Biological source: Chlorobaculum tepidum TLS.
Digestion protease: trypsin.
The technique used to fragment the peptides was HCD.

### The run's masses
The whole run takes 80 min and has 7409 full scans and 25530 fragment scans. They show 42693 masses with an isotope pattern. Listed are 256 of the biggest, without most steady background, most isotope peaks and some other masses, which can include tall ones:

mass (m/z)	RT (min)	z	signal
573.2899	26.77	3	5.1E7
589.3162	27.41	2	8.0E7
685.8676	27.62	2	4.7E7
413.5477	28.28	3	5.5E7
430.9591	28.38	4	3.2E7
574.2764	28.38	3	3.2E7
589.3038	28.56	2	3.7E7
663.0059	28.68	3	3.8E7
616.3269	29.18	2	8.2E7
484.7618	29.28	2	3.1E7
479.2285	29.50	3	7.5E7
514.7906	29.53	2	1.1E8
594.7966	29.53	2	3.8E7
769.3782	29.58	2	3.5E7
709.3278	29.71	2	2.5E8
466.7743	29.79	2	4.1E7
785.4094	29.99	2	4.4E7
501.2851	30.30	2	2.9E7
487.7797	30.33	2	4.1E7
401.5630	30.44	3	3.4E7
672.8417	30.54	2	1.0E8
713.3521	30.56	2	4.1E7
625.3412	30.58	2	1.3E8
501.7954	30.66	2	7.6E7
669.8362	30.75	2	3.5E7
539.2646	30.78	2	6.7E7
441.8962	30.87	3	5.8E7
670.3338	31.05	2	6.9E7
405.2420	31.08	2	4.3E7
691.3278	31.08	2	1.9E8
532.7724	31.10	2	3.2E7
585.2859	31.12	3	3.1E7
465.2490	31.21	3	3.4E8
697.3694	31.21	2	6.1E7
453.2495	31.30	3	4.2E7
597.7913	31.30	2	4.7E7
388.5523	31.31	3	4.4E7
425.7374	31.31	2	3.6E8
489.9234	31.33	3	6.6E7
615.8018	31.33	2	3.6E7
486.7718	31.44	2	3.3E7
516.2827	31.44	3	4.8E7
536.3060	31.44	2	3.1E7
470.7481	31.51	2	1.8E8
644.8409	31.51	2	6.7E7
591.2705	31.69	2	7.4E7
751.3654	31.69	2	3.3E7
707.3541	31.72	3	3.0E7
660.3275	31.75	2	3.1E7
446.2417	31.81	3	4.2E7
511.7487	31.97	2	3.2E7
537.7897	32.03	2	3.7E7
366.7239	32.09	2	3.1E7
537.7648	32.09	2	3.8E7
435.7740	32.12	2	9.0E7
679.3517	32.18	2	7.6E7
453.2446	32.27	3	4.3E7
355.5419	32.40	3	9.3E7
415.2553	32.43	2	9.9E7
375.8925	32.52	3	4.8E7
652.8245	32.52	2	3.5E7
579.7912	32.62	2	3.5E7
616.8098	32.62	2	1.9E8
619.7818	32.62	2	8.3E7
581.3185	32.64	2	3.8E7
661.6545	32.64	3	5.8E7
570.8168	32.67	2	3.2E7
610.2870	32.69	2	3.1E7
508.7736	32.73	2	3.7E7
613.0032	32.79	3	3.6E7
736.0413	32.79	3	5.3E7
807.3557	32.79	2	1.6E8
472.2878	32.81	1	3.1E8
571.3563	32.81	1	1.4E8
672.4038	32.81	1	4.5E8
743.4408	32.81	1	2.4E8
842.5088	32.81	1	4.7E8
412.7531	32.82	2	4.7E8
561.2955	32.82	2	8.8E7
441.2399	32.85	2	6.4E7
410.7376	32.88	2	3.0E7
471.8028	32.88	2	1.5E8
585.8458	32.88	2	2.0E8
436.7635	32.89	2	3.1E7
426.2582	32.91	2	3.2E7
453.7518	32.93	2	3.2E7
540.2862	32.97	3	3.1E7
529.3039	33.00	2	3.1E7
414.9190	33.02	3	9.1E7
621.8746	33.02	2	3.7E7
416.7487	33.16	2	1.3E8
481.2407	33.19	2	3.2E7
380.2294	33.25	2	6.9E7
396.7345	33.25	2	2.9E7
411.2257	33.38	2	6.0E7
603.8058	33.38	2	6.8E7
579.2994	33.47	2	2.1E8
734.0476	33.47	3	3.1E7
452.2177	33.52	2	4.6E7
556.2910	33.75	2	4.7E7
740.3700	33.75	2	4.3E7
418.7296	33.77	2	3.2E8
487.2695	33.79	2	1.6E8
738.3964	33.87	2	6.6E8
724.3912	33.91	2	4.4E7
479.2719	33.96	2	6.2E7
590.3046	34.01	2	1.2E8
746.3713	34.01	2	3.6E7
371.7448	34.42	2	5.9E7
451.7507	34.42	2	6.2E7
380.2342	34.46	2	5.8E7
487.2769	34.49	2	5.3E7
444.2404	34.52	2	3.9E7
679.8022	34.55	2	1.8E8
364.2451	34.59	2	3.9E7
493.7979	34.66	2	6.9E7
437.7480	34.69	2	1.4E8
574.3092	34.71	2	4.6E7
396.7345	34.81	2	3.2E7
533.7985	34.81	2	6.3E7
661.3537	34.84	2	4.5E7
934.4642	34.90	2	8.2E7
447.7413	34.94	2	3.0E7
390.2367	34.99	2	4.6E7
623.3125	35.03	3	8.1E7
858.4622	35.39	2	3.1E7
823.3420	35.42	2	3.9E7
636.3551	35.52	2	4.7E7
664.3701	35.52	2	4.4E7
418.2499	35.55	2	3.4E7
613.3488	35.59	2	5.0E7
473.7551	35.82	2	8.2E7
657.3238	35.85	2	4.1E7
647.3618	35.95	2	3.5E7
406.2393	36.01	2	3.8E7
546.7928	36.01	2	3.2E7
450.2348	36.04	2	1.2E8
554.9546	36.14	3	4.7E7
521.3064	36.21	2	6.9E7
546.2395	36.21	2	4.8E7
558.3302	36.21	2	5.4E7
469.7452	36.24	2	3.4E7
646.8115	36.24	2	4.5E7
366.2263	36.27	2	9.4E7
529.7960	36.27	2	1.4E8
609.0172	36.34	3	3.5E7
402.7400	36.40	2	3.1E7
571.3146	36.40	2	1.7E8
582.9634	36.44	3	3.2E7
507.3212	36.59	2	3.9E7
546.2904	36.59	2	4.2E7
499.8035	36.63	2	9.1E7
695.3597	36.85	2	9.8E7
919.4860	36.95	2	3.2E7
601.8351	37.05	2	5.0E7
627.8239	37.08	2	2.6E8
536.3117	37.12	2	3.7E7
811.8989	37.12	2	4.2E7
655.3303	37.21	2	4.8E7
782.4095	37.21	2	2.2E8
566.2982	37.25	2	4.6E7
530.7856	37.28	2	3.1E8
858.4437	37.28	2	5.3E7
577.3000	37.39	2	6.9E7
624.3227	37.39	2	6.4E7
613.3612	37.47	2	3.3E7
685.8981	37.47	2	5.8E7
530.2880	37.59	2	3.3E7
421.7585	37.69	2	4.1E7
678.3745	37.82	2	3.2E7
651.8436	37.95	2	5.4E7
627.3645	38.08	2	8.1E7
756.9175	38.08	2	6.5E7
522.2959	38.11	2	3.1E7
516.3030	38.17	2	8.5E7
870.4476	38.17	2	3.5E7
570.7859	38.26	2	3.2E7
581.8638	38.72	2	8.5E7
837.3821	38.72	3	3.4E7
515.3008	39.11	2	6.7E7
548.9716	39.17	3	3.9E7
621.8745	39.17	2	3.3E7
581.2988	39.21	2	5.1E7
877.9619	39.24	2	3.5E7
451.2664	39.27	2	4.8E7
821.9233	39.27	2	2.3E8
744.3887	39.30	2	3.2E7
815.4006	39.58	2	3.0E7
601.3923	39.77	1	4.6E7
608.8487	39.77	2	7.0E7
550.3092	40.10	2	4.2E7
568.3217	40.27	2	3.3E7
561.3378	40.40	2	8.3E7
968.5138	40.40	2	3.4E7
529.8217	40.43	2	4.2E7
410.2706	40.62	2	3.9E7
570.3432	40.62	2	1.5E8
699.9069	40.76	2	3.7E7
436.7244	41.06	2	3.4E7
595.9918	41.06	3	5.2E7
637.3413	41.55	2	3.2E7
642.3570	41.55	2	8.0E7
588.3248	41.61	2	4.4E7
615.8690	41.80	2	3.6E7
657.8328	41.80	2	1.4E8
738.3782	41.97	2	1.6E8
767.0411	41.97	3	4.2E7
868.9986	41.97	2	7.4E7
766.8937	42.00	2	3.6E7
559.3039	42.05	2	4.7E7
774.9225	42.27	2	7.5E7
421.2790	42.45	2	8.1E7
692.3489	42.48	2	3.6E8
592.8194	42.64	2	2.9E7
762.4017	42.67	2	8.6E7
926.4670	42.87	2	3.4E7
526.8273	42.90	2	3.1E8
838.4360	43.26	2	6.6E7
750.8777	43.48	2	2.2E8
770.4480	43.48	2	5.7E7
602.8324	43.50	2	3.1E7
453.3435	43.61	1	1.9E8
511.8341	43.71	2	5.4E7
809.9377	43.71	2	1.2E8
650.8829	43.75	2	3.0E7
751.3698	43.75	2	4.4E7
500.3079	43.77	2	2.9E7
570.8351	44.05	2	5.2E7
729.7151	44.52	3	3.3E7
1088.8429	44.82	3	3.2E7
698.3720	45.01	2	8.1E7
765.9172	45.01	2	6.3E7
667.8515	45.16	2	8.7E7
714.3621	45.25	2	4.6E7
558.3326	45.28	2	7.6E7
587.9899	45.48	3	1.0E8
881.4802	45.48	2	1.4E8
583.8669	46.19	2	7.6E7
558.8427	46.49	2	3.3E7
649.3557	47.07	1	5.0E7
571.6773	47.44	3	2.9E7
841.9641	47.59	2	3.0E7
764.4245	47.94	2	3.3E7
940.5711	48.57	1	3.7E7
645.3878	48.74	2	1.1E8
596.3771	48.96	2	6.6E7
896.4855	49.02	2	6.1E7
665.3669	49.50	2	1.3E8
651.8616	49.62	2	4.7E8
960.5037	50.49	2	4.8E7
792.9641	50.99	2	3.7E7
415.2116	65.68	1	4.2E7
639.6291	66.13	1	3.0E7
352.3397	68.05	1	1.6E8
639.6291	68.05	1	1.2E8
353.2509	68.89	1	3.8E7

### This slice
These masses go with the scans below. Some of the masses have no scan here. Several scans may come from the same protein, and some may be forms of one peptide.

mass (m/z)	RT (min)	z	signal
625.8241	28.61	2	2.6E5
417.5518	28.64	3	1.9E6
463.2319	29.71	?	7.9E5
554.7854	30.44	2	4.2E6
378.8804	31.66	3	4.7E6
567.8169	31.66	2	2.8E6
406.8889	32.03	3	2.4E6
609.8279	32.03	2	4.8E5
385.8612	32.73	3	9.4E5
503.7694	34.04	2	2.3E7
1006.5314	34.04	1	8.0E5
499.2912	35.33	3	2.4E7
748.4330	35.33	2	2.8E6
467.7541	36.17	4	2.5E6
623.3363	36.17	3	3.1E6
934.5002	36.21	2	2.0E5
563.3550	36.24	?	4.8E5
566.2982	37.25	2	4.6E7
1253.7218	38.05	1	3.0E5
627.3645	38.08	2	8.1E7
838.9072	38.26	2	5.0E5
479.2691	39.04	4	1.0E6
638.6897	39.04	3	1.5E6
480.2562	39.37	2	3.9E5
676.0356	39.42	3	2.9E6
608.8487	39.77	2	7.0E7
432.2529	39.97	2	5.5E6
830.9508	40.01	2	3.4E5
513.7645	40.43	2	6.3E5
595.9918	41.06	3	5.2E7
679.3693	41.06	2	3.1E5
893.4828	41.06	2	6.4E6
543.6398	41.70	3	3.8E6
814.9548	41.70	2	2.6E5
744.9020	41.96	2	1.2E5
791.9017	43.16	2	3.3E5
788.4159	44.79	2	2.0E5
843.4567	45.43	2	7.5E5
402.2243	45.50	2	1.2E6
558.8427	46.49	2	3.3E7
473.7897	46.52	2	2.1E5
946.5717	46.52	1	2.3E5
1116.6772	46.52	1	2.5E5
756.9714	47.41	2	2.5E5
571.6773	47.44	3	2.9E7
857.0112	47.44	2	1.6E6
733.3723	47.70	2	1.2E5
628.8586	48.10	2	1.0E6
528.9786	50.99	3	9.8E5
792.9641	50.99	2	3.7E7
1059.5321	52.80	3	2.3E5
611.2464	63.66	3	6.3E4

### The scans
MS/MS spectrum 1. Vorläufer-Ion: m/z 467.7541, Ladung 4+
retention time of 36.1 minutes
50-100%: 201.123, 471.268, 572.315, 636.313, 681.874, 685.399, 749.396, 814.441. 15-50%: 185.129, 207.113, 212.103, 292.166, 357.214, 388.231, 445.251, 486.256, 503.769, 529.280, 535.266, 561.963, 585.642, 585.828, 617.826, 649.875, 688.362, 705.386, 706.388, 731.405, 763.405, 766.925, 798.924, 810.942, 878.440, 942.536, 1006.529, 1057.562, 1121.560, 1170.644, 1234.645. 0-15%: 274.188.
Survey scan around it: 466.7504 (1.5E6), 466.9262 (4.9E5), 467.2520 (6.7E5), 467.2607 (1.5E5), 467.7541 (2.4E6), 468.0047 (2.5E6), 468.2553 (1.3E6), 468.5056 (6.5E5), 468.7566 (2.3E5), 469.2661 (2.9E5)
Best match: IASAYKLDKELTM[Oxidation]NVR 99%
From: Cell shape-determining protein MreB (mreB-1, Q8KEY5)
Assigned peaks: b2 185.13 | y2 274.19 | internal YK 292.17 | internal KLD 357.21 | y3 388.23 | b12+++ 445.25 | y4-CH4SO 471.27 | internal LDKE 486.26 | y8++ 503.77 | y4 535.27 | y14+++ 561.96 | y5-CH4SO 572.32 | y15+++ 585.64 | y10-CH4SO++ 585.83 | y10++ 617.83 | y5 636.31 | y11-CH4SO++ 649.88 | y11++ 681.87 | y6-CH4SO 685.40 | y12-CH4SO++ 731.41 | y6 749.40 | y12++ 763.41 | y13-CH4SO++ 766.93 | y13++ 798.92 | y7-CH4SO 814.44 | y7 878.44 | y8-CH4SO 942.54 | y8 1006.53 | y9-CH4SO 1057.56 | y9 1121.56 | y10-CH4SO 1170.64 | y10 1234.65

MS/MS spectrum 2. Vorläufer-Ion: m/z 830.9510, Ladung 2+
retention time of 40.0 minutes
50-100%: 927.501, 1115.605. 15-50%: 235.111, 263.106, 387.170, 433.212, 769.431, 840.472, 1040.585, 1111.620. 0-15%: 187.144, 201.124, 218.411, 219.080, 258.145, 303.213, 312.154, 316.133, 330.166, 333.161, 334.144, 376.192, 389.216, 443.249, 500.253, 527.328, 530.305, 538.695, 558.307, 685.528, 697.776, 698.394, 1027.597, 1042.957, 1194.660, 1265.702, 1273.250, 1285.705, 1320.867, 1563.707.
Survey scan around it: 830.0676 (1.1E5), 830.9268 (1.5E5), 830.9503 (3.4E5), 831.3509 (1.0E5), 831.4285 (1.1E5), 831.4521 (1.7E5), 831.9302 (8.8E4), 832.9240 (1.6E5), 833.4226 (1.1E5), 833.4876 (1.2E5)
Best match: M[Dioxidation]VIGIPSGITEVEKR 40%
From: Cell shape-determining protein MreB (mreB-1, Q8KEY5), if the peptide is right
Assigned peaks: a2 235.11 | internal SGI 258.15 | b2 263.11 | y2 303.21 | internal TEV-H2O 312.15 | internal TEV 330.17 | b3 376.19 | b4 433.21 | internal ITEV 443.25 | y10++ 558.31 | y10 1115.61 | y12 1285.71

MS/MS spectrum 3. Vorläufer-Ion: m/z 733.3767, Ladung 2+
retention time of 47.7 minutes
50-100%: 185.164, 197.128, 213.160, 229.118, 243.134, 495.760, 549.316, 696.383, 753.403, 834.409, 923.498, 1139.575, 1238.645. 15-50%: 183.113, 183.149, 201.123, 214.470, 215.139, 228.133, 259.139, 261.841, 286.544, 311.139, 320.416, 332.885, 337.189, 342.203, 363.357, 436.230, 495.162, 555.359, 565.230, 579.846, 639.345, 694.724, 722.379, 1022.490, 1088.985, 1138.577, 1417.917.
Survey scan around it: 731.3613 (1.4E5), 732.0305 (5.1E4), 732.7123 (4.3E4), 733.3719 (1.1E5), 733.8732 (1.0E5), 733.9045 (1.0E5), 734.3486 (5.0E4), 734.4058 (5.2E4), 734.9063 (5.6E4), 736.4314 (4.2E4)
Best match: unassigned

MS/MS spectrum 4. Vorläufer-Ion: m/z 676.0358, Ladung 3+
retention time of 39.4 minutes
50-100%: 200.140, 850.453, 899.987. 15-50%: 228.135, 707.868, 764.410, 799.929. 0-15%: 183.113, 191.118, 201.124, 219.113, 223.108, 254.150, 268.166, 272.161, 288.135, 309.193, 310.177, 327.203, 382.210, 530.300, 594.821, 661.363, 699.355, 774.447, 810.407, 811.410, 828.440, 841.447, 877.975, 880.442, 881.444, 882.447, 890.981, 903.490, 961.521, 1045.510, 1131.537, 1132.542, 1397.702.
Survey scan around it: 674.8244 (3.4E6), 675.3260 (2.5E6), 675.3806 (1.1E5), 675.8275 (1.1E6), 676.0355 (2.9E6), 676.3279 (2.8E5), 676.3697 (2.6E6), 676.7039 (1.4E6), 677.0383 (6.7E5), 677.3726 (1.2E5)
Best match: NLVTALPEEREINSATIR 99%
From: Cell shape-determining protein MreB (mreB-1, Q8KEY5)
Assigned peaks: internal VT-H2O 183.11 | a2 200.14 | internal VT 201.12 | b2 228.14 | internal VTA-H2O 254.15 | internal VTA 272.16 | b3-H2O 309.19 | b3-NH3 310.18 | b3 327.20 | y9++ 530.30 | y10++ 594.82 | y6 661.36 | y12-NH3++ 699.36 | y12++ 707.87 | y13++ 764.41 | y7 774.45 | y14++ 799.93 | y15-H2O++ 841.45 | y15++ 850.45 | y16-H2O++ 890.98 | y16++ 899.99 | y8 903.49 | y12-NH3 1397.70

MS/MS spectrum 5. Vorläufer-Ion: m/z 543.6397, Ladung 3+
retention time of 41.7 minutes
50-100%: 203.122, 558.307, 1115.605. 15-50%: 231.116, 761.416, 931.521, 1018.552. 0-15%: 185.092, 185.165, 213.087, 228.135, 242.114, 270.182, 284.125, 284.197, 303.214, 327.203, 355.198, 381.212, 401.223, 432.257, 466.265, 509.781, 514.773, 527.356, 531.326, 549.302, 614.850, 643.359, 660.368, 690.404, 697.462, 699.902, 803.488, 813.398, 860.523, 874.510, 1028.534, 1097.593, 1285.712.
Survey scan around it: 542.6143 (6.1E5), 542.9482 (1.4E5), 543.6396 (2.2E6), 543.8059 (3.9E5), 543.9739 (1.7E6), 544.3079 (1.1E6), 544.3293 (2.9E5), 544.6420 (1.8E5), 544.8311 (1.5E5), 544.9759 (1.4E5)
Best match: MVIGIPSGITEVEKR 99%
From: Cell shape-determining protein MreB (mreB-1, Q8KEY5)
Assigned peaks: internal PS 185.09 | a2 203.12 | b2 231.12 | internal PSG 242.11 | internal VIG 270.18 | internal IGI 284.20 | y2 303.21 | internal GIPS 355.20 | y6++ 381.21 | b4 401.22 | y3 432.26 | y8++ 466.27 | y9++ 509.78 | y4 531.33 | y10-H2O++ 549.30 | y10++ 558.31 | y11++ 614.85 | y12++ 643.36 | y5 660.37 | y13++ 699.90 | y6 761.42 | y8 931.52 | y9 1018.55 | y10-H2O 1097.59 | y10 1115.61 | y12 1285.71

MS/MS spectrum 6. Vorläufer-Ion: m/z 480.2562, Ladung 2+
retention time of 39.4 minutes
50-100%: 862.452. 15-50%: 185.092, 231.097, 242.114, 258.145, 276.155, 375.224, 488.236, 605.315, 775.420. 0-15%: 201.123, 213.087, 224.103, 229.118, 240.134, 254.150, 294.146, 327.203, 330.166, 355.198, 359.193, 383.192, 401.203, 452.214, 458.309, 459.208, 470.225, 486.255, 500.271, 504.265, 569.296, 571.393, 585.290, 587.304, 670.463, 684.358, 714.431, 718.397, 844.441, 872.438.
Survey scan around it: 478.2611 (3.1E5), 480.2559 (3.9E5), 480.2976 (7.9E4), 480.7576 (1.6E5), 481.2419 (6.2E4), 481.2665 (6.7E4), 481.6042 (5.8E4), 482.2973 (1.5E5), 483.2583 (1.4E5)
Best match: PSGITEVEK 99%
From: Cell shape-determining protein MreB (mreB-1, Q8KEY5)
Assigned peaks: b2 185.09 | internal EV-CO 201.12 | internal TE-H2O 213.09 | b3-H2O 224.10 | internal EV 229.12 | internal TE 231.10 | b3 242.11 | y2-H2O 258.15 | y2 276.16 | a4 327.20 | internal TEV 330.17 | b4 355.20 | internal SGIT 359.19 | y3 375.22 | internal GITE 401.20 | internal TEVE 459.21 | y4-H2O 486.26 | y4 504.27 | b6 585.29 | y5-H2O 587.30 | y5 605.32 | b7 684.36 | y6 718.40 | y7 775.42 | y8-H2O 844.44 | y8 862.45

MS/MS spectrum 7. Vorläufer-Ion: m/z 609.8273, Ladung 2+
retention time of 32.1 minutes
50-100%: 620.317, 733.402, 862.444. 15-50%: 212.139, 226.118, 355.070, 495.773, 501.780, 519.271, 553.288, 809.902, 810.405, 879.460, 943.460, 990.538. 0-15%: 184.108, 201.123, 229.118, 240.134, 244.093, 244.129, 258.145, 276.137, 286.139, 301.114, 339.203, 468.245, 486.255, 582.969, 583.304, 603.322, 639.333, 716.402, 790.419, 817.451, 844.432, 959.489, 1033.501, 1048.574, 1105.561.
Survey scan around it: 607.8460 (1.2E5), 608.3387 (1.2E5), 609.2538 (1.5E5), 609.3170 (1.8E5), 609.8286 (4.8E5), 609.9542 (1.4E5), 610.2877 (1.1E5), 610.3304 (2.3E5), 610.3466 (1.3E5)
Best match: LDKELTMNVR 99%
From: Cell shape-determining protein MreB (mreB-1, Q8KEY5)
Assigned peaks: a2 201.12 | b2 229.12 | internal KE-H2O 240.13 | internal DK 244.13 | internal KE 258.15 | b3-H2O 339.20 | b4-H2O 468.25 | b4 486.26 | y8++ 495.77 | y4 519.27 | y9++ 553.29 | y5 620.32 | y6 733.40 | y7-H2O 844.43 | y7 862.44 | y8 990.54 | y9 1105.56

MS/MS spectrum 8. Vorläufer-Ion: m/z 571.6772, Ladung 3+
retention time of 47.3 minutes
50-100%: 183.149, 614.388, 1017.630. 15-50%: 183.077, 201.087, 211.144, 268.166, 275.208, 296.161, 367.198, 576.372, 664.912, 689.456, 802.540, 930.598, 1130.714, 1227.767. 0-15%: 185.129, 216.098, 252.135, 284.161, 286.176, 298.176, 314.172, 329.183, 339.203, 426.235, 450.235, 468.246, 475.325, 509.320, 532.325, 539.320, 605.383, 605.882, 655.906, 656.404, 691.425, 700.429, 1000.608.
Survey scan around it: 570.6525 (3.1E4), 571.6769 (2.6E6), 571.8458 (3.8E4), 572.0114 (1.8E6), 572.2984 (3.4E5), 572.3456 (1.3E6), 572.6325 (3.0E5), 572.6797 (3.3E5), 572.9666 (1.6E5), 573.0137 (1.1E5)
Best match: EAIATPISQIITSIKK 99%
From: Cell shape-determining protein MreB (mreB-1, Q8KEY5)
Assigned peaks: b2-H2O 183.08 | internal PI-CO 183.15 | internal AI 185.13 | b2 201.09 | internal PI 211.14 | internal SQ 216.10 | y2 275.21 | a3 286.18 | b3-H2O 296.16 | internal PIS 298.18 | b3 314.17 | internal ISQ 329.18 | b4-H2O 367.20 | internal PISQ 426.24 | b5-H2O 468.25 | y4 475.33 | y9++ 509.32 | internal PISQI 539.32 | y5 576.37 | y11-H2O++ 605.38 | y11-H2O++ 13C 605.88 | y11++ 614.39 | y12-H2O++ 655.91 | y12-NH3++ 656.40 | y12++ 664.91 | y6 689.46 | y13-H2O++ 691.43 | y13++ 700.43 | y7 802.54 | y8 930.60 | y9-NH3 1000.61 | y9 1017.63 | y10 1130.71 | y11 1227.77

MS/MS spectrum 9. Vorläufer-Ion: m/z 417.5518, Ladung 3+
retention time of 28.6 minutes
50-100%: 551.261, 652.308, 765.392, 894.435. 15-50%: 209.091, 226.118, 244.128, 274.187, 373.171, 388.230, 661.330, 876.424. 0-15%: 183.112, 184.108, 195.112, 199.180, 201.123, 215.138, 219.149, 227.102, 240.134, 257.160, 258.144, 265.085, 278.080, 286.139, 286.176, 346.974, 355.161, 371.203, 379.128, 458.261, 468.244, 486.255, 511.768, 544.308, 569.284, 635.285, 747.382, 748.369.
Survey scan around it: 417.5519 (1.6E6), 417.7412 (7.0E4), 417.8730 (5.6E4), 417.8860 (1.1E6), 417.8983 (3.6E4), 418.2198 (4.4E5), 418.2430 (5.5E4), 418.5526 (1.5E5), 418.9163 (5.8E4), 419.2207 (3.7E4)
Relative to scan 7, this peptide measures about 31.99 Da heavier. Recurring here: scan 7's b4. Shifted by that mass, divided by the ion's charge: scan 7's y4 to 551.26, y5 to 652.31, y6 to 765.39, y7 to 894.44, y8++ to 511.77.
Best match: LDKELTM[Dioxidation]NVR 90%
From: Cell shape-determining protein MreB (mreB-1, Q8KEY5)
Assigned peaks: a2 201.12 | internal LT 215.14 | internal KE-H2O 240.13 | internal DK 244.13 | y2-NH3 257.16 | internal KE 258.14 | internal TM[Dioxidation] 265.09 | y2 274.19 | internal M[Dioxidation]N 278.08 | internal DKE-H2O 355.16 | y3-NH3 371.20 | internal DKE 373.17 | internal TM[Dioxidation]N 379.13 | y3 388.23 | a4 458.26 | b4-H2O 468.24 | b4 486.26 | y8++ 511.77 | y4 551.26 | y9++ 569.28 | y5-NH3 635.29 | y5 652.31 | y6-H2O 747.38 | y6-NH3 748.37 | y6 765.39 | y7-H2O 876.42 | y7 894.44

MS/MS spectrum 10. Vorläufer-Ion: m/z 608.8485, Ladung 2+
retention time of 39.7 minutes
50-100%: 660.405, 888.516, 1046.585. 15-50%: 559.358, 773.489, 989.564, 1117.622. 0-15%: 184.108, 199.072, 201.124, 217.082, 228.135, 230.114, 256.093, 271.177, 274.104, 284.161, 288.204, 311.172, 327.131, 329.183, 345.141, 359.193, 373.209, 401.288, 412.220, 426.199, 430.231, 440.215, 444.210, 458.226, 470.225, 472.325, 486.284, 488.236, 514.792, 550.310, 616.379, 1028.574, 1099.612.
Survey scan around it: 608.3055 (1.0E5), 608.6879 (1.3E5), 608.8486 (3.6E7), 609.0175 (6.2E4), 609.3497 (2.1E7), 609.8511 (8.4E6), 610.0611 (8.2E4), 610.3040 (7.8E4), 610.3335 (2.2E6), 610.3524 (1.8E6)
Best match: VAGTDITSAIIR 99%
From: Cell shape-determining protein MreB (mreB-1, Q8KEY5)
Assigned peaks: internal TD-H2O 199.07 | internal TD 217.08 | b3 228.14 | internal AGT 230.11 | internal GTD-H2O 256.09 | y2-NH3 271.18 | internal GTD 274.10 | y2 288.20 | b4-H2O 311.17 | b4 329.18 | internal AGTD 345.14 | internal ITSA 373.21 | y3 401.29 | b5-H2O 426.20 | b5 444.21 | y4 472.33 | y9-H2O++ 486.28 | y10-H2O++ 514.79 | y11-H2O++ 550.31 | y5 559.36 | y6 660.41 | y7 773.49 | y8 888.52 | y9 989.56 | y10-H2O 1028.57 | y10 1046.59 | y11-H2O 1099.61 | y11 1117.62

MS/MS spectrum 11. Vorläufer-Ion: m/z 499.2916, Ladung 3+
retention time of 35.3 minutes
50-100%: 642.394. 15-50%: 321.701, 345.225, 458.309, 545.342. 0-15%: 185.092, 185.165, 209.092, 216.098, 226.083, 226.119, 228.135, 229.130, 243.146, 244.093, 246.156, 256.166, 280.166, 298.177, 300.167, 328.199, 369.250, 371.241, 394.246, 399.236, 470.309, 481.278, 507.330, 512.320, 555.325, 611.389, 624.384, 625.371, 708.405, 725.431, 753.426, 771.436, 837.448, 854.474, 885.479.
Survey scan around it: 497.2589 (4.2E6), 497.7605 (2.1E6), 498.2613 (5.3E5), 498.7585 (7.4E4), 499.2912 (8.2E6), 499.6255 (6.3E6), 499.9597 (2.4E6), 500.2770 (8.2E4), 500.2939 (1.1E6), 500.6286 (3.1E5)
Best match: NKGVVLNEPSIVAR 99%
From: Cell shape-determining protein MreB (mreB-1, Q8KEY5)
Assigned peaks: internal PS 185.09 | internal NE-CO 216.10 | internal NE-H2O 226.08 | b2-NH3 226.12 | internal LN 228.14 | y2-NH3 229.13 | b2 243.15 | internal NE 244.09 | y2 246.16 | internal GVV 256.17 | internal PSI-H2O 280.17 | internal PSI 298.18 | b3 300.17 | y6++ 321.70 | y3-NH3 328.20 | y3 345.23 | internal GVVL 369.25 | a4 371.24 | b4 399.24 | y4 458.31 | b5-NH3 481.28 | y5 545.34 | b6 611.39 | y6-H2O 624.38 | y6-NH3 625.37 | y6 642.39 | b7-NH3 708.41 | b7 725.43 | y7-H2O 753.43 | y7 771.44 | b8-NH3 837.45 | b8 854.47 | y8 885.48

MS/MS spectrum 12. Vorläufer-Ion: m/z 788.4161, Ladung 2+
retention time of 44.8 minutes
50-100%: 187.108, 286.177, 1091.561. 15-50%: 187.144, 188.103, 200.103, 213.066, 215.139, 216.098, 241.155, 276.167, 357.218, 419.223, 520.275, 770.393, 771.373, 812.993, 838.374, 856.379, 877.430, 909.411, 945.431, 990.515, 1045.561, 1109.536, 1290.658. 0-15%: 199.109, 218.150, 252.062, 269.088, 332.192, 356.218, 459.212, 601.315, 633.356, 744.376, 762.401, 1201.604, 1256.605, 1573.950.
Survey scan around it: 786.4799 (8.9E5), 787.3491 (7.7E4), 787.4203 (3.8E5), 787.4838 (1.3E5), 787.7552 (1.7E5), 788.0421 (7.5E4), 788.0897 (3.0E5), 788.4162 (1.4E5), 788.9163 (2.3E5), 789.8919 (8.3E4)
Best match: SVVAQTLDELTSNAK 99%
From: Protein CR006 P-loop domain-containing protein (CT0683, Q8KEK5)
Assigned peaks: b2 187.11 | internal TL-CO 187.14 | internal AQ 200.10 | internal TL 215.14 | y2 218.15 | b3 286.18 | y3 332.19 | b4 357.22 | y4 419.22 | internal TLDE 459.21 | y5 520.28 | y11-H2O++ 601.32 | y6 633.36 | y7 762.40 | y8 877.43 | y9 990.52 | y10 1091.56 | y11-H2O 1201.60 | y12 1290.66

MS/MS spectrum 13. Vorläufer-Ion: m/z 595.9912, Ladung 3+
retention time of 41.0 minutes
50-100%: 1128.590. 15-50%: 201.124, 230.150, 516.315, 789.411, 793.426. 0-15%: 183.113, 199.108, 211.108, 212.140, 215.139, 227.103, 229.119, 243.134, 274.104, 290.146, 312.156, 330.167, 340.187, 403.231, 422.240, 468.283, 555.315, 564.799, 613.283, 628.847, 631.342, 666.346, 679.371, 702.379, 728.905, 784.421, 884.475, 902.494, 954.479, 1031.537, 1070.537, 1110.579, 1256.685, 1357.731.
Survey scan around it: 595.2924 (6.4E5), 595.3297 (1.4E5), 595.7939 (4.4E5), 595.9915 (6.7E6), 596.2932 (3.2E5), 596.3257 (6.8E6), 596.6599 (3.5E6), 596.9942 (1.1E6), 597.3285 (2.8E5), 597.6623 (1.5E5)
Best match: SLEVTKPELSADILDR 99%
From: Cell shape-determining protein MreB (mreB-1, Q8KEY5)
Assigned peaks: b2-H2O 183.11 | internal PE-CO 199.11 | b2 201.12 | internal EV-H2O 211.11 | internal TK-H2O 212.14 | internal LE-CO 215.14 | internal PE 227.10 | internal EV 229.12 | internal TK 230.15 | internal LE 243.13 | internal SAD 274.10 | y2 290.15 | b3-H2O 312.16 | b3 330.17 | internal PEL 340.19 | y3 403.23 | internal KPEL 468.28 | y4 516.32 | y10++ 564.80 | internal PELSAD 613.28 | y11++ 628.85 | y5 631.34 | y12++ 679.37 | y6 702.38 | y13++ 728.91 | y14-H2O++ 784.42 | y7 789.41 | y14++ 793.43 | b8 884.48 | y8 902.49 | y9 1031.54 | y10-H2O 1110.58 | y10 1128.59 | y11 1256.69 | y12 1357.73

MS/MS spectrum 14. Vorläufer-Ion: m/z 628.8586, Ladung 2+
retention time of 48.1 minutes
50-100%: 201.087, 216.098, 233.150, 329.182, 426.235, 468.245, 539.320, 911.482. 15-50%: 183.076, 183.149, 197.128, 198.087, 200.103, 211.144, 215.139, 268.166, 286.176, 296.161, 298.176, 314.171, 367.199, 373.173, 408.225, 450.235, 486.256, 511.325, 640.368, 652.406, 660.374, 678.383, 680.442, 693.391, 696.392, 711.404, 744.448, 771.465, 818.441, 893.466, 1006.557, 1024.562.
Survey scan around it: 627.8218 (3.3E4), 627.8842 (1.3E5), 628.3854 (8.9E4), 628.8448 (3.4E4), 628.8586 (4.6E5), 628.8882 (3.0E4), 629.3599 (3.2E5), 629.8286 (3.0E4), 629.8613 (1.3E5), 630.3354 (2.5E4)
Against scan 8, this peptide measures about 456.31 Da lighter. Shared peaks include scan 8's b2 and b3. Moved by the same mass: scan 8's y6 to 233.15 (y2 here), y11 to 771.47 (y7 here).
Best match: EAIATPISQIIT 99%
From: Cell shape-determining protein MreB (mreB-1, Q8KEY5)
Assigned peaks: b2-H2O 183.08 | internal PI-CO 183.15 | internal SQ-H2O 198.09 | b2 201.09 | internal PI 211.14 | y2-H2O 215.14 | internal SQ 216.10 | y2 233.15 | a3 286.18 | b3-H2O 296.16 | internal PIS 298.18 | b3 314.17 | internal ISQ 329.18 | b4-H2O 367.20 | internal PISQ 426.24 | b5-H2O 468.25 | b5 486.26 | internal PISQI 539.32 | internal PISQII 652.41 | b7-H2O 678.38 | b7 696.39 | y7 771.47 | b9-H2O 893.47 | b9 911.48 | b10-H2O 1006.56 | b10 1024.56

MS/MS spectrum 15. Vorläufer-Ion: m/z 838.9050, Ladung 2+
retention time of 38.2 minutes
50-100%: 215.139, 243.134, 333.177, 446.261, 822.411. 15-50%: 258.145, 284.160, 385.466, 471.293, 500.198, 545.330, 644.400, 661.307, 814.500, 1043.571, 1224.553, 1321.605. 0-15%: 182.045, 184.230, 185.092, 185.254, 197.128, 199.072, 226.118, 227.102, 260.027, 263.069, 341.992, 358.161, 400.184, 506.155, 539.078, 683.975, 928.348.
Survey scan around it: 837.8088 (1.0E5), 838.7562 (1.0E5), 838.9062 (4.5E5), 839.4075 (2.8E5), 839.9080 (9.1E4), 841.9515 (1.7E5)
Best match: LEDM[Oxidation]ENDGIVVLGEK 99%
From: Coproporphyrinogen-III oxidase (hemN, Q8KFF5)
Assigned peaks: a2 215.14 | b2 243.13 | y2-H2O 258.15 | internal DM[Oxidation] 263.07 | y3 333.18 | b3 358.16 | internal NDGI 400.18 | y4 446.26 | internal DM[Oxidation]EN 506.16 | y5 545.33 | y6 644.40 | y8 814.50 | y10 1043.57

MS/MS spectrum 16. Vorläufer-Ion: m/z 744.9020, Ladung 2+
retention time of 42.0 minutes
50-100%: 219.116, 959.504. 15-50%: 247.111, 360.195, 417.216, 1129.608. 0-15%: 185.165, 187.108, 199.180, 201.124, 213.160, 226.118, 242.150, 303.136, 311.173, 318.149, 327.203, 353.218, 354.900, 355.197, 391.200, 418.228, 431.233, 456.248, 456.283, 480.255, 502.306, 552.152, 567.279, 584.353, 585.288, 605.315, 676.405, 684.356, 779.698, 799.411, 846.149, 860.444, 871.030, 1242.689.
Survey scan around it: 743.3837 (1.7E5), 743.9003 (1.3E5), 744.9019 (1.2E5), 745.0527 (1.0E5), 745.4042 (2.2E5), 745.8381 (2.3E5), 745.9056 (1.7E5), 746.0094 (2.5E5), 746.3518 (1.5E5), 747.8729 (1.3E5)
Best match: M[Oxidation]VIGIPSGITEVEK 90%
From: Cell shape-determining protein MreB (mreB-1, Q8KEY5)
Assigned peaks: internal VI-CO 185.17 | internal VI 213.16 | a2 219.12 | b2 247.11 | b4-CH4SO 353.22 | internal GIPS 355.20 | b3 360.20 | b4 417.22 | internal PSGIT 456.25 | y9++ 480.26 | internal PSGITE 585.29 | y5 605.32 | y9 959.50 | y11 1129.61 | y12 1242.69

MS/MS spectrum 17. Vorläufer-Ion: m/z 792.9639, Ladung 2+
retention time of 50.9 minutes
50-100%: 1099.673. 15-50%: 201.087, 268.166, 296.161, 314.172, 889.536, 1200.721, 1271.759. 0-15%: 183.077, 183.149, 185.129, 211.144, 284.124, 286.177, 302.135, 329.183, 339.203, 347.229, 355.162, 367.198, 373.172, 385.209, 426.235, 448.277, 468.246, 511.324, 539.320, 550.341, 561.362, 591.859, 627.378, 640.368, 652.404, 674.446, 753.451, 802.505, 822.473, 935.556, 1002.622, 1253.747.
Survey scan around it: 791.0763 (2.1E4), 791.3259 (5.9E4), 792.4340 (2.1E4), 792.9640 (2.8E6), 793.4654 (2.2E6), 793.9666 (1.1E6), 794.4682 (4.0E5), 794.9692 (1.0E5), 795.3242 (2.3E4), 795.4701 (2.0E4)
Compared with scan 8, the neutral mass is about 128.10 Da lighter. The peaks in common include scan 8's b2 and b3. Shifted by that mass: that scan's y4 to 347.23 (y3 here), y5 to 448.28 (y4 here), y6 to 561.36 (y5 here), y7 to 674.45 (y6 here), y8 to 802.51 (y7 here).
Best match: EAIATPISQIITSIK 99%
From: Cell shape-determining protein MreB (mreB-1, Q8KEY5)
Assigned peaks: b2-H2O 183.08 | internal PI-CO 183.15 | internal AI 185.13 | b2 201.09 | internal PI 211.14 | a3 286.18 | b3-H2O 296.16 | b3 314.17 | internal ISQ 329.18 | y3 347.23 | b4-H2O 367.20 | b4 385.21 | internal PISQ 426.24 | y4 448.28 | b5-H2O 468.25 | internal PISQI 539.32 | y10++ 550.34 | y5 561.36 | y11-H2O++ 591.86 | y12-H2O++ 627.38 | internal PISQII 652.40 | y6 674.45 | y7 802.51 | y8 889.54 | y9 1002.62 | y10 1099.67 | y11 1200.72 | y12-H2O 1253.75 | y12 1271.76

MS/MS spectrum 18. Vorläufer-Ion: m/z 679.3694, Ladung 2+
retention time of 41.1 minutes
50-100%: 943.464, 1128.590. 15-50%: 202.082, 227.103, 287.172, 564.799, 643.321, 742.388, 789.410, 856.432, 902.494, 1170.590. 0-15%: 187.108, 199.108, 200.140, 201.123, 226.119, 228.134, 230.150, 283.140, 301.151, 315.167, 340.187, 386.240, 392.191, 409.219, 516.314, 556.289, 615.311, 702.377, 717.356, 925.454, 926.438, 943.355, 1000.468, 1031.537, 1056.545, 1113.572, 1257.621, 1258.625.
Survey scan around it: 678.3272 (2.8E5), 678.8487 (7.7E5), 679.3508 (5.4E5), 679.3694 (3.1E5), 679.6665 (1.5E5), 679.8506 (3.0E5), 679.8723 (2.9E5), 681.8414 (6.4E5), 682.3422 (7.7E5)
Compared with scan 13, this peptide measures about 428.23 Da lighter. The two peak together, so the shorter may have broken off the longer in the ion source. Recurring here: scan 13's y4, y6, y7, y8, y9, y10 and y10++.
Best match: TKPELSADILDR 99%
From: Cell shape-determining protein MreB (mreB-1, Q8KEY5)
Assigned peaks: b2 230.15 | internal PEL 340.19 | y4 516.31 | y10-NH3++ 556.29 | y10++ 564.80 | y6 702.38 | y7 789.41 | y8 902.49 | y9 1031.54 | y10 1128.59

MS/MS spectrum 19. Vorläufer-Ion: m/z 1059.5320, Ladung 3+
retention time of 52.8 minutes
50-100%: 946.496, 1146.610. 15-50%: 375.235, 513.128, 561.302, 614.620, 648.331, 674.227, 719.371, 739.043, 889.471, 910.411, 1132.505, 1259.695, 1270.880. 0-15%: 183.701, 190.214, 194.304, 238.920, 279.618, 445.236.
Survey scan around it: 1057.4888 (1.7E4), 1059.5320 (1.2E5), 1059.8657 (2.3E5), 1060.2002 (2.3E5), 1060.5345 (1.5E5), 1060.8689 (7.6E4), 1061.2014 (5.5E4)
Best match: EPM[Oxidation]GNM[Oxidation]IVDIGGGTTEIAVISLGGIASGESLR 90%
From: Cell shape-determining protein MreB (mreB-1, Q8KEY5)
Assigned peaks: y3 375.24 | y9++ 445.24 | y5 561.30 | y6 648.33 | b6-H2O 674.23 | y7 719.37 | y9 889.47 | y10 946.50 | b10 1132.51 | y12 1146.61 | y13 1259.70

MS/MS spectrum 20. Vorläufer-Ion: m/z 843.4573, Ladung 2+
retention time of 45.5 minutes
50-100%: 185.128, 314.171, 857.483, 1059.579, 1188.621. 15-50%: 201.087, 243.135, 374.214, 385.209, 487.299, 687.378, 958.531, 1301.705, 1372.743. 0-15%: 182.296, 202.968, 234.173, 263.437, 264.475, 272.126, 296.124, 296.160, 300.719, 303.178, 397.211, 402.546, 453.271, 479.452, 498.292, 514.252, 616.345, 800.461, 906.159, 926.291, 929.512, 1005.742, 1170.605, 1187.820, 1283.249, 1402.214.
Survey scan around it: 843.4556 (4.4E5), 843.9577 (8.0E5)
Best match: ALEALETTGLAELAQR 99%
From: ABC transporter, ATP-binding protein (CT2105, Q8KAQ1)
Assigned peaks: b2 185.13 | internal EA 201.09 | internal LE 243.14 | b3-H2O 296.16 | y2 303.18 | b3 314.17 | y3 374.21 | b4 385.21 | y4 487.30 | b5 498.29 | y5 616.35 | y6 687.38 | y7 800.46 | y8 857.48 | y9 958.53 | y10 1059.58 | y11-H2O 1170.61 | y11 1188.62 | y12 1301.71 | y13 1372.74

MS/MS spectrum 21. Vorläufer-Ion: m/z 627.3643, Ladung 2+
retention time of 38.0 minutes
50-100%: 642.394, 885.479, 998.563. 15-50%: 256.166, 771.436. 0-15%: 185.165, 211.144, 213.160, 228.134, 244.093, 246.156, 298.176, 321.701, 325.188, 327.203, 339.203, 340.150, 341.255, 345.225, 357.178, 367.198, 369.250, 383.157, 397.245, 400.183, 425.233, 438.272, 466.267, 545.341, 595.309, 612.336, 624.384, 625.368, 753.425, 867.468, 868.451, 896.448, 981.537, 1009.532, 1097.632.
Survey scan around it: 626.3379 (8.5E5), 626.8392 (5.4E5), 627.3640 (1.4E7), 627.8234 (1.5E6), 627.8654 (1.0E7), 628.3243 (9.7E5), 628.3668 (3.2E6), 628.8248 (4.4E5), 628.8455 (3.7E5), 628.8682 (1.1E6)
Relative to scan 11, the neutral mass is about 242.14 Da lighter. The peaks in common include scan 11's y2, y3, y5, y6, y6++, y7 and y8. Shifted by that mass: that scan's b6 to 369.25 (b4 here), b8 to 612.34 (b6 here).
Best match: GVVLNEPSIVAR 99%
From: Cell shape-determining protein MreB (mreB-1, Q8KEY5)
Assigned peaks: internal VL-CO 185.17 | internal VL 213.16 | internal LN 228.13 | internal NE 244.09 | y2 246.16 | b3 256.17 | internal PSI 298.18 | y6++ 321.70 | internal VLN 327.20 | a4 341.26 | y3 345.23 | internal LNE 357.18 | b4 369.25 | internal PSIV 397.25 | b5-NH3 466.27 | y5 545.34 | b6-NH3 595.31 | b6 612.34 | y6-H2O 624.38 | y6-NH3 625.37 | y6 642.39 | y7-H2O 753.43 | y7 771.44 | y8-H2O 867.47 | y8-NH3 868.45 | y8 885.48 | y9-NH3 981.54 | y9 998.56 | y10 1097.63

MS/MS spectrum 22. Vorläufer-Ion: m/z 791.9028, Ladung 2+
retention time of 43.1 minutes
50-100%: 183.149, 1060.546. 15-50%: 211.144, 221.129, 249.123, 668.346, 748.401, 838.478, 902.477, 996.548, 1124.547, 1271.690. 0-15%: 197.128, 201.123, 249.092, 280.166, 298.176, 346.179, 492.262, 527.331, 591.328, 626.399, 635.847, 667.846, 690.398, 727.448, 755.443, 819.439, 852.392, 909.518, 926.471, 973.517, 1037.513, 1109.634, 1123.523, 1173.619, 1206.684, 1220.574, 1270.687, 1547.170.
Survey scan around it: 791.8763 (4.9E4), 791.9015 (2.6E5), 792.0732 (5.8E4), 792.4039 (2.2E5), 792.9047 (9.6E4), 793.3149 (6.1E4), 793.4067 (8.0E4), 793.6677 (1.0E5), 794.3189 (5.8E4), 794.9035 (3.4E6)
Best match: TFPISAM[Oxidation]EVVLM[Oxidation]GR 99%
From: ABC transporter, ATP-binding protein (CT2105, Q8KAQ1)
Assigned peaks: a2 221.13 | b2 249.12 | internal PIS-H2O 280.17 | internal PIS 298.18 | b3 346.18 | y4 492.26 | y5-CH4SO 527.33 | y5 591.33 | y6-CH4SO 626.40 | y12-CH4SO++ 635.85 | y12++ 667.85 | y12++ 13C 668.35 | y6 690.40 | y7-CH4SO 755.44 | y7 819.44 | y8-CH4SO 902.48 | y9-CH4SO 973.52 | y9 1037.51 | y10-CH4SO 1060.55 | y10 1124.55 | y12-CH4SO 1270.69 | y12-CH4SO 13C 1271.69

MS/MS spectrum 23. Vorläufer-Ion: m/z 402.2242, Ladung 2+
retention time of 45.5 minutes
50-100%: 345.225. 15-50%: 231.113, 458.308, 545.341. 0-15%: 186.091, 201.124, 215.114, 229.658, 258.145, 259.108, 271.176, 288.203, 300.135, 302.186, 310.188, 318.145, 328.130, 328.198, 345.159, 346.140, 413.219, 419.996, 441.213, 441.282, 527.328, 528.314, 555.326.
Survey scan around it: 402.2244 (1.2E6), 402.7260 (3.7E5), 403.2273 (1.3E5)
Best match: [Gln->pyro-Glu]-QFSLGIR 99%
From: Cell shape-determining protein MreB (mreB-1, Q8KEY5)
Assigned peaks: internal SL 201.12 | y4++ 229.66 | a2 231.11 | internal SLG 258.15 | b2 259.11 | y2-NH3 271.18 | y2 288.20 | a3 318.15 | b3-H2O 328.13 | y3-NH3 328.20 | y3 345.23 | b3 346.14 | b4-H2O 441.21 | y4-NH3 441.28 | y4 458.31 | y5-H2O 527.33 | y5-NH3 528.31 | y5 545.34

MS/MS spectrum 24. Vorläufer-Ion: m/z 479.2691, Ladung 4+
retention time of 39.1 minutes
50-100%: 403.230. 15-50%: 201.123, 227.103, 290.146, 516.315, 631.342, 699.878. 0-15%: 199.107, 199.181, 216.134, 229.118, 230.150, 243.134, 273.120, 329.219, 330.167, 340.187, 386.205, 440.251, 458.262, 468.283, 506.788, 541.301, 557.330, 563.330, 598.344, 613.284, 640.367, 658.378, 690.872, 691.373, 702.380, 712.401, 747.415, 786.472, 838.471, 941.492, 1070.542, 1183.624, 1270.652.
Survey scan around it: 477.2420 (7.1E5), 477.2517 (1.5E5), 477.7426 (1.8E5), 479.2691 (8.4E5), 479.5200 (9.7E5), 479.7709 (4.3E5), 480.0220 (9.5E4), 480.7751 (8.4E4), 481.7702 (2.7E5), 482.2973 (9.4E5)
Against scan 13, the neutral mass is about 128.10 Da heavier. The peaks in common include that scan's y2, y3, y4, y5 and y6. Moved by the same mass: scan 13's b2 to 329.22 (b3 here), b3 to 458.26 (b4 here).
Best match: KSLEVTKPELSADILDR 99%
From: Cell shape-determining protein MreB (mreB-1, Q8KEY5)
Assigned peaks: b2-NH3 199.11 | internal SL 201.12 | b2 216.13 | internal PE 227.10 | internal EV 229.12 | internal TK 230.15 | internal LE 243.13 | y2-NH3 273.12 | y2 290.15 | b3 329.22 | internal SLE 330.17 | internal PEL 340.19 | y3-NH3 386.21 | y3 403.23 | b4-H2O 440.25 | b4 458.26 | internal KPEL 468.28 | b9++ 506.79 | y4 516.32 | b5 557.33 | b10++ 563.33 | internal PELSAD 613.28 | y5 631.34 | b6-H2O 640.37 | b6 658.38 | b13-H2O++ 690.87 | b13-H2O++ 13C 691.37 | b13++ 699.88 | y6 702.38 | b14-H2O++ 747.42 | b7 786.47

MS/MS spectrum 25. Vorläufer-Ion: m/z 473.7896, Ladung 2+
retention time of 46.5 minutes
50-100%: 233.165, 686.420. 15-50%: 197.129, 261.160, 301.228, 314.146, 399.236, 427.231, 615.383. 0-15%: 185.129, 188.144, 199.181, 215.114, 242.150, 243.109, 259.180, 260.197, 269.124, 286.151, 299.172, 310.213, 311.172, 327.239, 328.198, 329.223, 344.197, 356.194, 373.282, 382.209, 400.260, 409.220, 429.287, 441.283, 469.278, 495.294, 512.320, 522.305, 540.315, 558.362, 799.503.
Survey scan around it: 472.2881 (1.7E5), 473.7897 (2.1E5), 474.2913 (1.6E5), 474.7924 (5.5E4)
Best match: FLAGGGALIK 99%
From: Cell shape-determining protein MreB (mreB-1, Q8KEY5)
Assigned peaks: internal LA 185.13 | a2 233.17 | internal LAG 242.15 | internal AGGG 243.11 | y2 260.20 | b2 261.16 | internal LAGG 299.17 | y3 373.28 | y9++ 400.26 | y6 558.36 | y7 615.38 | y8 686.42 | y9 799.50

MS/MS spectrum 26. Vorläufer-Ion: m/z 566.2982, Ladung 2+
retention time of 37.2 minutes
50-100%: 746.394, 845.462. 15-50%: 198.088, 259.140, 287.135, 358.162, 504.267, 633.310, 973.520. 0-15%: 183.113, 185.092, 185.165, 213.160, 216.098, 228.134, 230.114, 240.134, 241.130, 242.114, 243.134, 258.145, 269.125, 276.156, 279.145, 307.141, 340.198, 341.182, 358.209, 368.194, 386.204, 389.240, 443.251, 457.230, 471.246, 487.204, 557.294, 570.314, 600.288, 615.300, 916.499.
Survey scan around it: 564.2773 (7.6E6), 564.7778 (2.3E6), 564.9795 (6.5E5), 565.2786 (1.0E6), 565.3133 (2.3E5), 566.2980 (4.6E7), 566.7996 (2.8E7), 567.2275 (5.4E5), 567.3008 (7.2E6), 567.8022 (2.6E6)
Best match: GTGAVLEDLEK 99%
From: Cell shape-determining protein MreB (mreB-1, Q8KEY5)
Assigned peaks: internal VL-CO 185.17 | b3-H2O 198.09 | internal VL 213.16 | b3 216.10 | internal GAV 228.13 | internal TGA 230.11 | internal LE 243.13 | y2-H2O 258.15 | a4 259.14 | b4-H2O 269.13 | y2 276.16 | b4 287.14 | internal LED 358.16 | a5 358.21 | b5-H2O 368.19 | b5 386.20 | y3 389.24 | internal VLED 457.23 | internal LEDL 471.25 | internal EDLE 487.20 | y4 504.27 | parent-H2O++ 557.29 | y5-H2O 615.30 | y5 633.31 | y6 746.39 | y7 845.46 | y8 916.50 | y9 973.52

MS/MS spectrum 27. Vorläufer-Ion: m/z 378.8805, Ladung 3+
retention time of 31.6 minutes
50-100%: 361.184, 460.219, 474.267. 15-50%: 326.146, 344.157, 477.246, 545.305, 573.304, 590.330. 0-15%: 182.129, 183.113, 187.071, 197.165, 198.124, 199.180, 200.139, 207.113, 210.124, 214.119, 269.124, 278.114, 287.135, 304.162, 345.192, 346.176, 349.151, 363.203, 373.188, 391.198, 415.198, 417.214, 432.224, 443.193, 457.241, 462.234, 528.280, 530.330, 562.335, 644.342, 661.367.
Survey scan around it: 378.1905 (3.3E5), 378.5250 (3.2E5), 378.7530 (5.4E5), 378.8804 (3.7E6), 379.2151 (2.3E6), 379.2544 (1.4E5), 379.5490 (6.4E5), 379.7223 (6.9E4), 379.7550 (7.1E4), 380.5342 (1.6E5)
Best match: KAYNLAIGER 99%
From: Cell shape-determining protein MreB (mreB-1, Q8KEY5)
Assigned peaks: b2-H2O 182.13 | b2-NH3 183.11 | internal GE 187.07 | b2 200.14 | internal YN 278.11 | y2-NH3 287.14 | y2 304.16 | y3-NH3 344.16 | b3-H2O 345.19 | b3-NH3 346.18 | internal AYN 349.15 | y3 361.18 | b3 363.20 | internal YNL 391.20 | y4-NH3 457.24 | b4-NH3 460.22 | internal AYNL 462.23 | y4 474.27 | b4 477.25 | y5-NH3 528.28 | y5 545.31 | a5 562.34 | b5-NH3 573.30 | b5 590.33 | b6-NH3 644.34 | b6 661.37

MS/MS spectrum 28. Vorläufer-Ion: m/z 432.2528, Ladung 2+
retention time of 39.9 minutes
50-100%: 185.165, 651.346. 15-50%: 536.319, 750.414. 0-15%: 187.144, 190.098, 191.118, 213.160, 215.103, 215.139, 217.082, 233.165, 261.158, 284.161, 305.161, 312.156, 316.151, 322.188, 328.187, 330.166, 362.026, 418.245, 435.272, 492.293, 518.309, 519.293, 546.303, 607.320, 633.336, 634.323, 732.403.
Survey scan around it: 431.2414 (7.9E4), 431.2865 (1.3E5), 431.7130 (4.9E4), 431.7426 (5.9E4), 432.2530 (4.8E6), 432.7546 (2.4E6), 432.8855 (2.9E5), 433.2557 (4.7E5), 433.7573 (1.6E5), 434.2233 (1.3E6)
Best match: LVDTLFR 99%
From: Coproporphyrinogen-III oxidase (hemN, Q8KFF5)
Assigned peaks: a2 185.17 | internal TL-CO 187.14 | b2 213.16 | internal VD 215.10 | internal TL 215.14 | internal DT 217.08 | internal LF-CO 233.17 | internal LF 261.16 | y2-NH3 305.16 | internal DTL-H2O 312.16 | internal VDT 316.15 | y2 322.19 | b3 328.19 | internal DTL 330.17 | y3-NH3 418.25 | y3 435.27 | y4-H2O 518.31 | y4-NH3 519.29 | y4 536.32 | y5-H2O 633.34 | y5-NH3 634.32 | y5 651.35 | y6-H2O 732.40 | y6 750.41

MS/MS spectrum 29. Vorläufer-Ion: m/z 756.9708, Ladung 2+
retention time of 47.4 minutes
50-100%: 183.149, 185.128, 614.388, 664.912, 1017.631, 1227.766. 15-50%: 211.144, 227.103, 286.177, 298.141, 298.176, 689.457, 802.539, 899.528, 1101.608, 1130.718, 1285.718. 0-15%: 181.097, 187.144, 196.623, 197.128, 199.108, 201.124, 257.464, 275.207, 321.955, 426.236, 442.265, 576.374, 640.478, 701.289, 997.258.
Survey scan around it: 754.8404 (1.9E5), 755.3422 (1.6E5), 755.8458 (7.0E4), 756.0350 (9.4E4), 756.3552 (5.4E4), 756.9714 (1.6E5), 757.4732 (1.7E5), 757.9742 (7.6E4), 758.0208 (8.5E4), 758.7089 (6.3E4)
Compared with scan 8, this peptide measures about 200.08 Da lighter. The two peak together, so the shorter may have broken off the longer in the ion source. Recurring here: that scan's y5, y6, y7, y9, y10, y11, y11++ and y12++.
Best match: IATPISQIITSIKK 99%
From: Cell shape-determining protein MreB (mreB-1, Q8KEY5)
Assigned peaks: internal TP-H2O 181.10 | internal PI-CO 183.15 | b2 185.13 | internal TP 199.11 | internal IS 201.12 | internal PI 211.14 | y2 275.21 | b3 286.18 | internal PIS 298.18 | internal PISQ 426.24 | internal ISQI 442.27 | y5 576.37 | y11++ 614.39 | y12++ 664.91 | y6 689.46 | y7 802.54 | y9 1017.63 | y10 1130.72 | y11 1227.77

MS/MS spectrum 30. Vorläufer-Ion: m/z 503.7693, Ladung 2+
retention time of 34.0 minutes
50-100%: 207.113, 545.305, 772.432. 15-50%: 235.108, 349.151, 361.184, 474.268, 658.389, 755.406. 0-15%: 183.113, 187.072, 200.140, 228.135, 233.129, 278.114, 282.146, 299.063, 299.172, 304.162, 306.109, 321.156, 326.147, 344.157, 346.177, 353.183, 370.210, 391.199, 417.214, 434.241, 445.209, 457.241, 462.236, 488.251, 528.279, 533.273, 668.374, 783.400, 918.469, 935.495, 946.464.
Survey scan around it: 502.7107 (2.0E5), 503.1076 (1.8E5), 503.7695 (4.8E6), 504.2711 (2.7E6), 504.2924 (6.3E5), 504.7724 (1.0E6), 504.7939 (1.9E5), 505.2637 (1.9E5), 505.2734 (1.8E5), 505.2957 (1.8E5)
Compared with scan 27, the neutral mass is about 128.10 Da lighter. Shared peaks include that scan's y2, y3, y4 and y5. Moved by the same mass: scan 27's b3 to 235.11 (b2 here), b4 to 349.15 (b3 here), b5 to 462.24 (b4 here), b6 to 533.27 (b5 here).
Best match: AYNLAIGER 99%
From: Cell shape-determining protein MreB (mreB-1, Q8KEY5)
Assigned peaks: internal GE 187.07 | internal NL-CO 200.14 | a2 207.11 | internal NL 228.14 | b2 235.11 | internal YN 278.11 | internal NLA 299.17 | y2 304.16 | a3 321.16 | y3-NH3 344.16 | b3 349.15 | y3 361.18 | internal YNL 391.20 | a4 434.24 | b4-NH3 445.21 | y4-NH3 457.24 | b4 462.24 | y4 474.27 | y5-NH3 528.28 | b5 533.27 | y5 545.31 | y6 658.39 | y7-NH3 755.41 | y7 772.43 | y8-NH3 918.47 | y8 935.50

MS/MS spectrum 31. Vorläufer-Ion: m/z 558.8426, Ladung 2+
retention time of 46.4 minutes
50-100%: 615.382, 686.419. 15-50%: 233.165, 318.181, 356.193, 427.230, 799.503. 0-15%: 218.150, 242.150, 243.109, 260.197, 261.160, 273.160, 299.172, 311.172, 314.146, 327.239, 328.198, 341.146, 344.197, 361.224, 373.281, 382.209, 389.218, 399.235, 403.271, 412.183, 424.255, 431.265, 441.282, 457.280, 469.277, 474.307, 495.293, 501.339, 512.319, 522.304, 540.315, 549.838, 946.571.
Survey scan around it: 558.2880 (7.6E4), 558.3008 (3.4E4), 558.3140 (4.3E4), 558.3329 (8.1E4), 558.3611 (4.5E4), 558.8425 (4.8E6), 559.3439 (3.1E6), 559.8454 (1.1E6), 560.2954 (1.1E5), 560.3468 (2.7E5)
Compared with scan 25, this peptide measures about 170.11 Da heavier. The two peak together, so the shorter may have broken off the longer in the ion source. Shared peaks include scan 25's y2, y3, y7, y8 and y9. Shifted by that mass: that scan's b2 to 431.27 (b4 here).
Best match: GLFLAGGGALIK 99%
From: Cell shape-determining protein MreB (mreB-1, Q8KEY5)
Assigned peaks: internal LF-CO 233.17 | internal LAG 242.15 | internal AGGG 243.11 | y2 260.20 | internal LF 261.16 | internal LAGG 299.17 | b3 318.18 | y3 373.28 | internal FLAG 389.22 | a4 403.27 | b4 431.27 | y5 501.34 | parent-H2O++ 549.84 | y7 615.38 | y8 686.42 | y9 799.50 | y10 946.57

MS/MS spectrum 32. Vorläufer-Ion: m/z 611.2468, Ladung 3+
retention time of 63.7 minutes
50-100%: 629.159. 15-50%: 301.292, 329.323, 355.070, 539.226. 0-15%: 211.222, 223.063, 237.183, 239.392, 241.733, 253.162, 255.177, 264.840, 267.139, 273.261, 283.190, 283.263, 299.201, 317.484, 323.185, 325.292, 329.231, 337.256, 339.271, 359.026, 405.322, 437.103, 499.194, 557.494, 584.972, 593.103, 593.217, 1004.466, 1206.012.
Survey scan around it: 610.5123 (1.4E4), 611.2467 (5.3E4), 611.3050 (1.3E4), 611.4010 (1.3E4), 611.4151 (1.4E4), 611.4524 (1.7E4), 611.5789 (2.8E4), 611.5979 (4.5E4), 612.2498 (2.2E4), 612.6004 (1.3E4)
Best match: no peptide assigned

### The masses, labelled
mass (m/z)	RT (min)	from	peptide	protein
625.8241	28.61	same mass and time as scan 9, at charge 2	LDKELTM[Dioxidation]NVR	mreB-1
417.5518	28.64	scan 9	LDKELTM[Dioxidation]NVR	mreB-1
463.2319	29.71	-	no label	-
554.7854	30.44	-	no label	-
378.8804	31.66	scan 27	KAYNLAIGER	mreB-1
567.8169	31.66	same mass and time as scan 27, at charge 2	KAYNLAIGER	mreB-1
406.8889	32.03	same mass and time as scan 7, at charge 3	LDKELTMNVR	mreB-1
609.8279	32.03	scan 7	LDKELTMNVR	mreB-1
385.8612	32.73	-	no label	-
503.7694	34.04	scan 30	AYNLAIGER	mreB-1
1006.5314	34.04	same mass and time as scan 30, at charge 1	AYNLAIGER	mreB-1
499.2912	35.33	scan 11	NKGVVLNEPSIVAR	mreB-1
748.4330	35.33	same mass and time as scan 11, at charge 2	NKGVVLNEPSIVAR	mreB-1
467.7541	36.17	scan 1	IASAYKLDKELTM[Oxidation]NVR	mreB-1
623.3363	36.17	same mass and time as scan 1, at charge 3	IASAYKLDKELTM[Oxidation]NVR	mreB-1
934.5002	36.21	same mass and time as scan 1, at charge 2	IASAYKLDKELTM[Oxidation]NVR	mreB-1
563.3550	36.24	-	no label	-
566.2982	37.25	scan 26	GTGAVLEDLEK	mreB-1
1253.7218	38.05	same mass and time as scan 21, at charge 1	GVVLNEPSIVAR	mreB-1
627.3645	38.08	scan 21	GVVLNEPSIVAR	mreB-1
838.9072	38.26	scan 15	LEDM[Oxidation]ENDGIVVLGEK	hemN
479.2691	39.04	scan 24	KSLEVTKPELSADILDR	mreB-1
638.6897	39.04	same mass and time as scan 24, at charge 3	KSLEVTKPELSADILDR	mreB-1
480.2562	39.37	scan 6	PSGITEVEK	mreB-1
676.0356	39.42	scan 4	NLVTALPEEREINSATIR	mreB-1
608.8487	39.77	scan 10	VAGTDITSAIIR	mreB-1
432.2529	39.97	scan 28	LVDTLFR	hemN
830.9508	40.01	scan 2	M[Dioxidation]VIGIPSGITEVEKR (only a guess)	mreB-1, if the peptide is right
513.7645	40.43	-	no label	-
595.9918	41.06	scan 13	SLEVTKPELSADILDR	mreB-1
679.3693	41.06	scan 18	TKPELSADILDR	mreB-1
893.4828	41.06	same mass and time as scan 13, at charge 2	SLEVTKPELSADILDR	mreB-1
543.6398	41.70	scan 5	MVIGIPSGITEVEKR	mreB-1
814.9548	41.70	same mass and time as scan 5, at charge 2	MVIGIPSGITEVEKR	mreB-1
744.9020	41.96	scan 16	M[Oxidation]VIGIPSGITEVEK	mreB-1
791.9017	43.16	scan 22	TFPISAM[Oxidation]EVVLM[Oxidation]GR	ABC transporter, ATP-binding protein (Q8KAQ1)
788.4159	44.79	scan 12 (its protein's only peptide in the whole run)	SVVAQTLDELTSNAK	Protein CR006 P-loop domain-containing protein (Q8KEK5) (rests on one peptide)
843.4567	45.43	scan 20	ALEALETTGLAELAQR	ABC transporter, ATP-binding protein (Q8KAQ1)
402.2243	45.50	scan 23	[Gln->pyro-Glu]-QFSLGIR	mreB-1
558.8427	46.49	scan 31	GLFLAGGGALIK	mreB-1
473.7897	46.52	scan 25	FLAGGGALIK	mreB-1
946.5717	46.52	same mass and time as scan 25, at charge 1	FLAGGGALIK	mreB-1
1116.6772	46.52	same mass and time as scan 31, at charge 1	GLFLAGGGALIK	mreB-1
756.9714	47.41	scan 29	IATPISQIITSIKK	mreB-1
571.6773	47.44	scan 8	EAIATPISQIITSIKK	mreB-1
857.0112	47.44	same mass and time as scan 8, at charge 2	EAIATPISQIITSIKK	mreB-1
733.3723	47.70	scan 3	no label	-
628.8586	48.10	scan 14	EAIATPISQIIT	mreB-1
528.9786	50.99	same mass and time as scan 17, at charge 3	EAIATPISQIITSIK	mreB-1
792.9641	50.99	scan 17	EAIATPISQIITSIK	mreB-1
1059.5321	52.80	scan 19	EPM[Oxidation]GNM[Oxidation]IVDIGGGTTEIAVISLGGIASGESLR	mreB-1
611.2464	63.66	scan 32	no label	-

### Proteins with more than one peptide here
- Scans 1, 4, 5, 6, 7, 8, 9, 10, 11, 13, 14, 16, 17, 18, 19, 21, 23, 24, 25, 26, 27, 29, 30 and 31: 23 peptides of Cell shape-determining protein MreB (mreB-1, Q8KEY5). These scans cover residues 26-39, 95-101, 103-117, 150-193, 197-206, 215-230, 233-294 and 321-331 of its 342 residues. Scan 2 may belong here too.
- Scans 15 and 28: 2 peptides of Coproporphyrinogen-III oxidase (hemN, Q8KFF5). These scans cover residues 130-136 and 406-420 of its 476 residues.
- Scans 20 and 22: 2 peptides of ABC transporter, ATP-binding protein (CT2105, Q8KAQ1). These scans cover residues 88-101 and 119-134 of its 256 residues.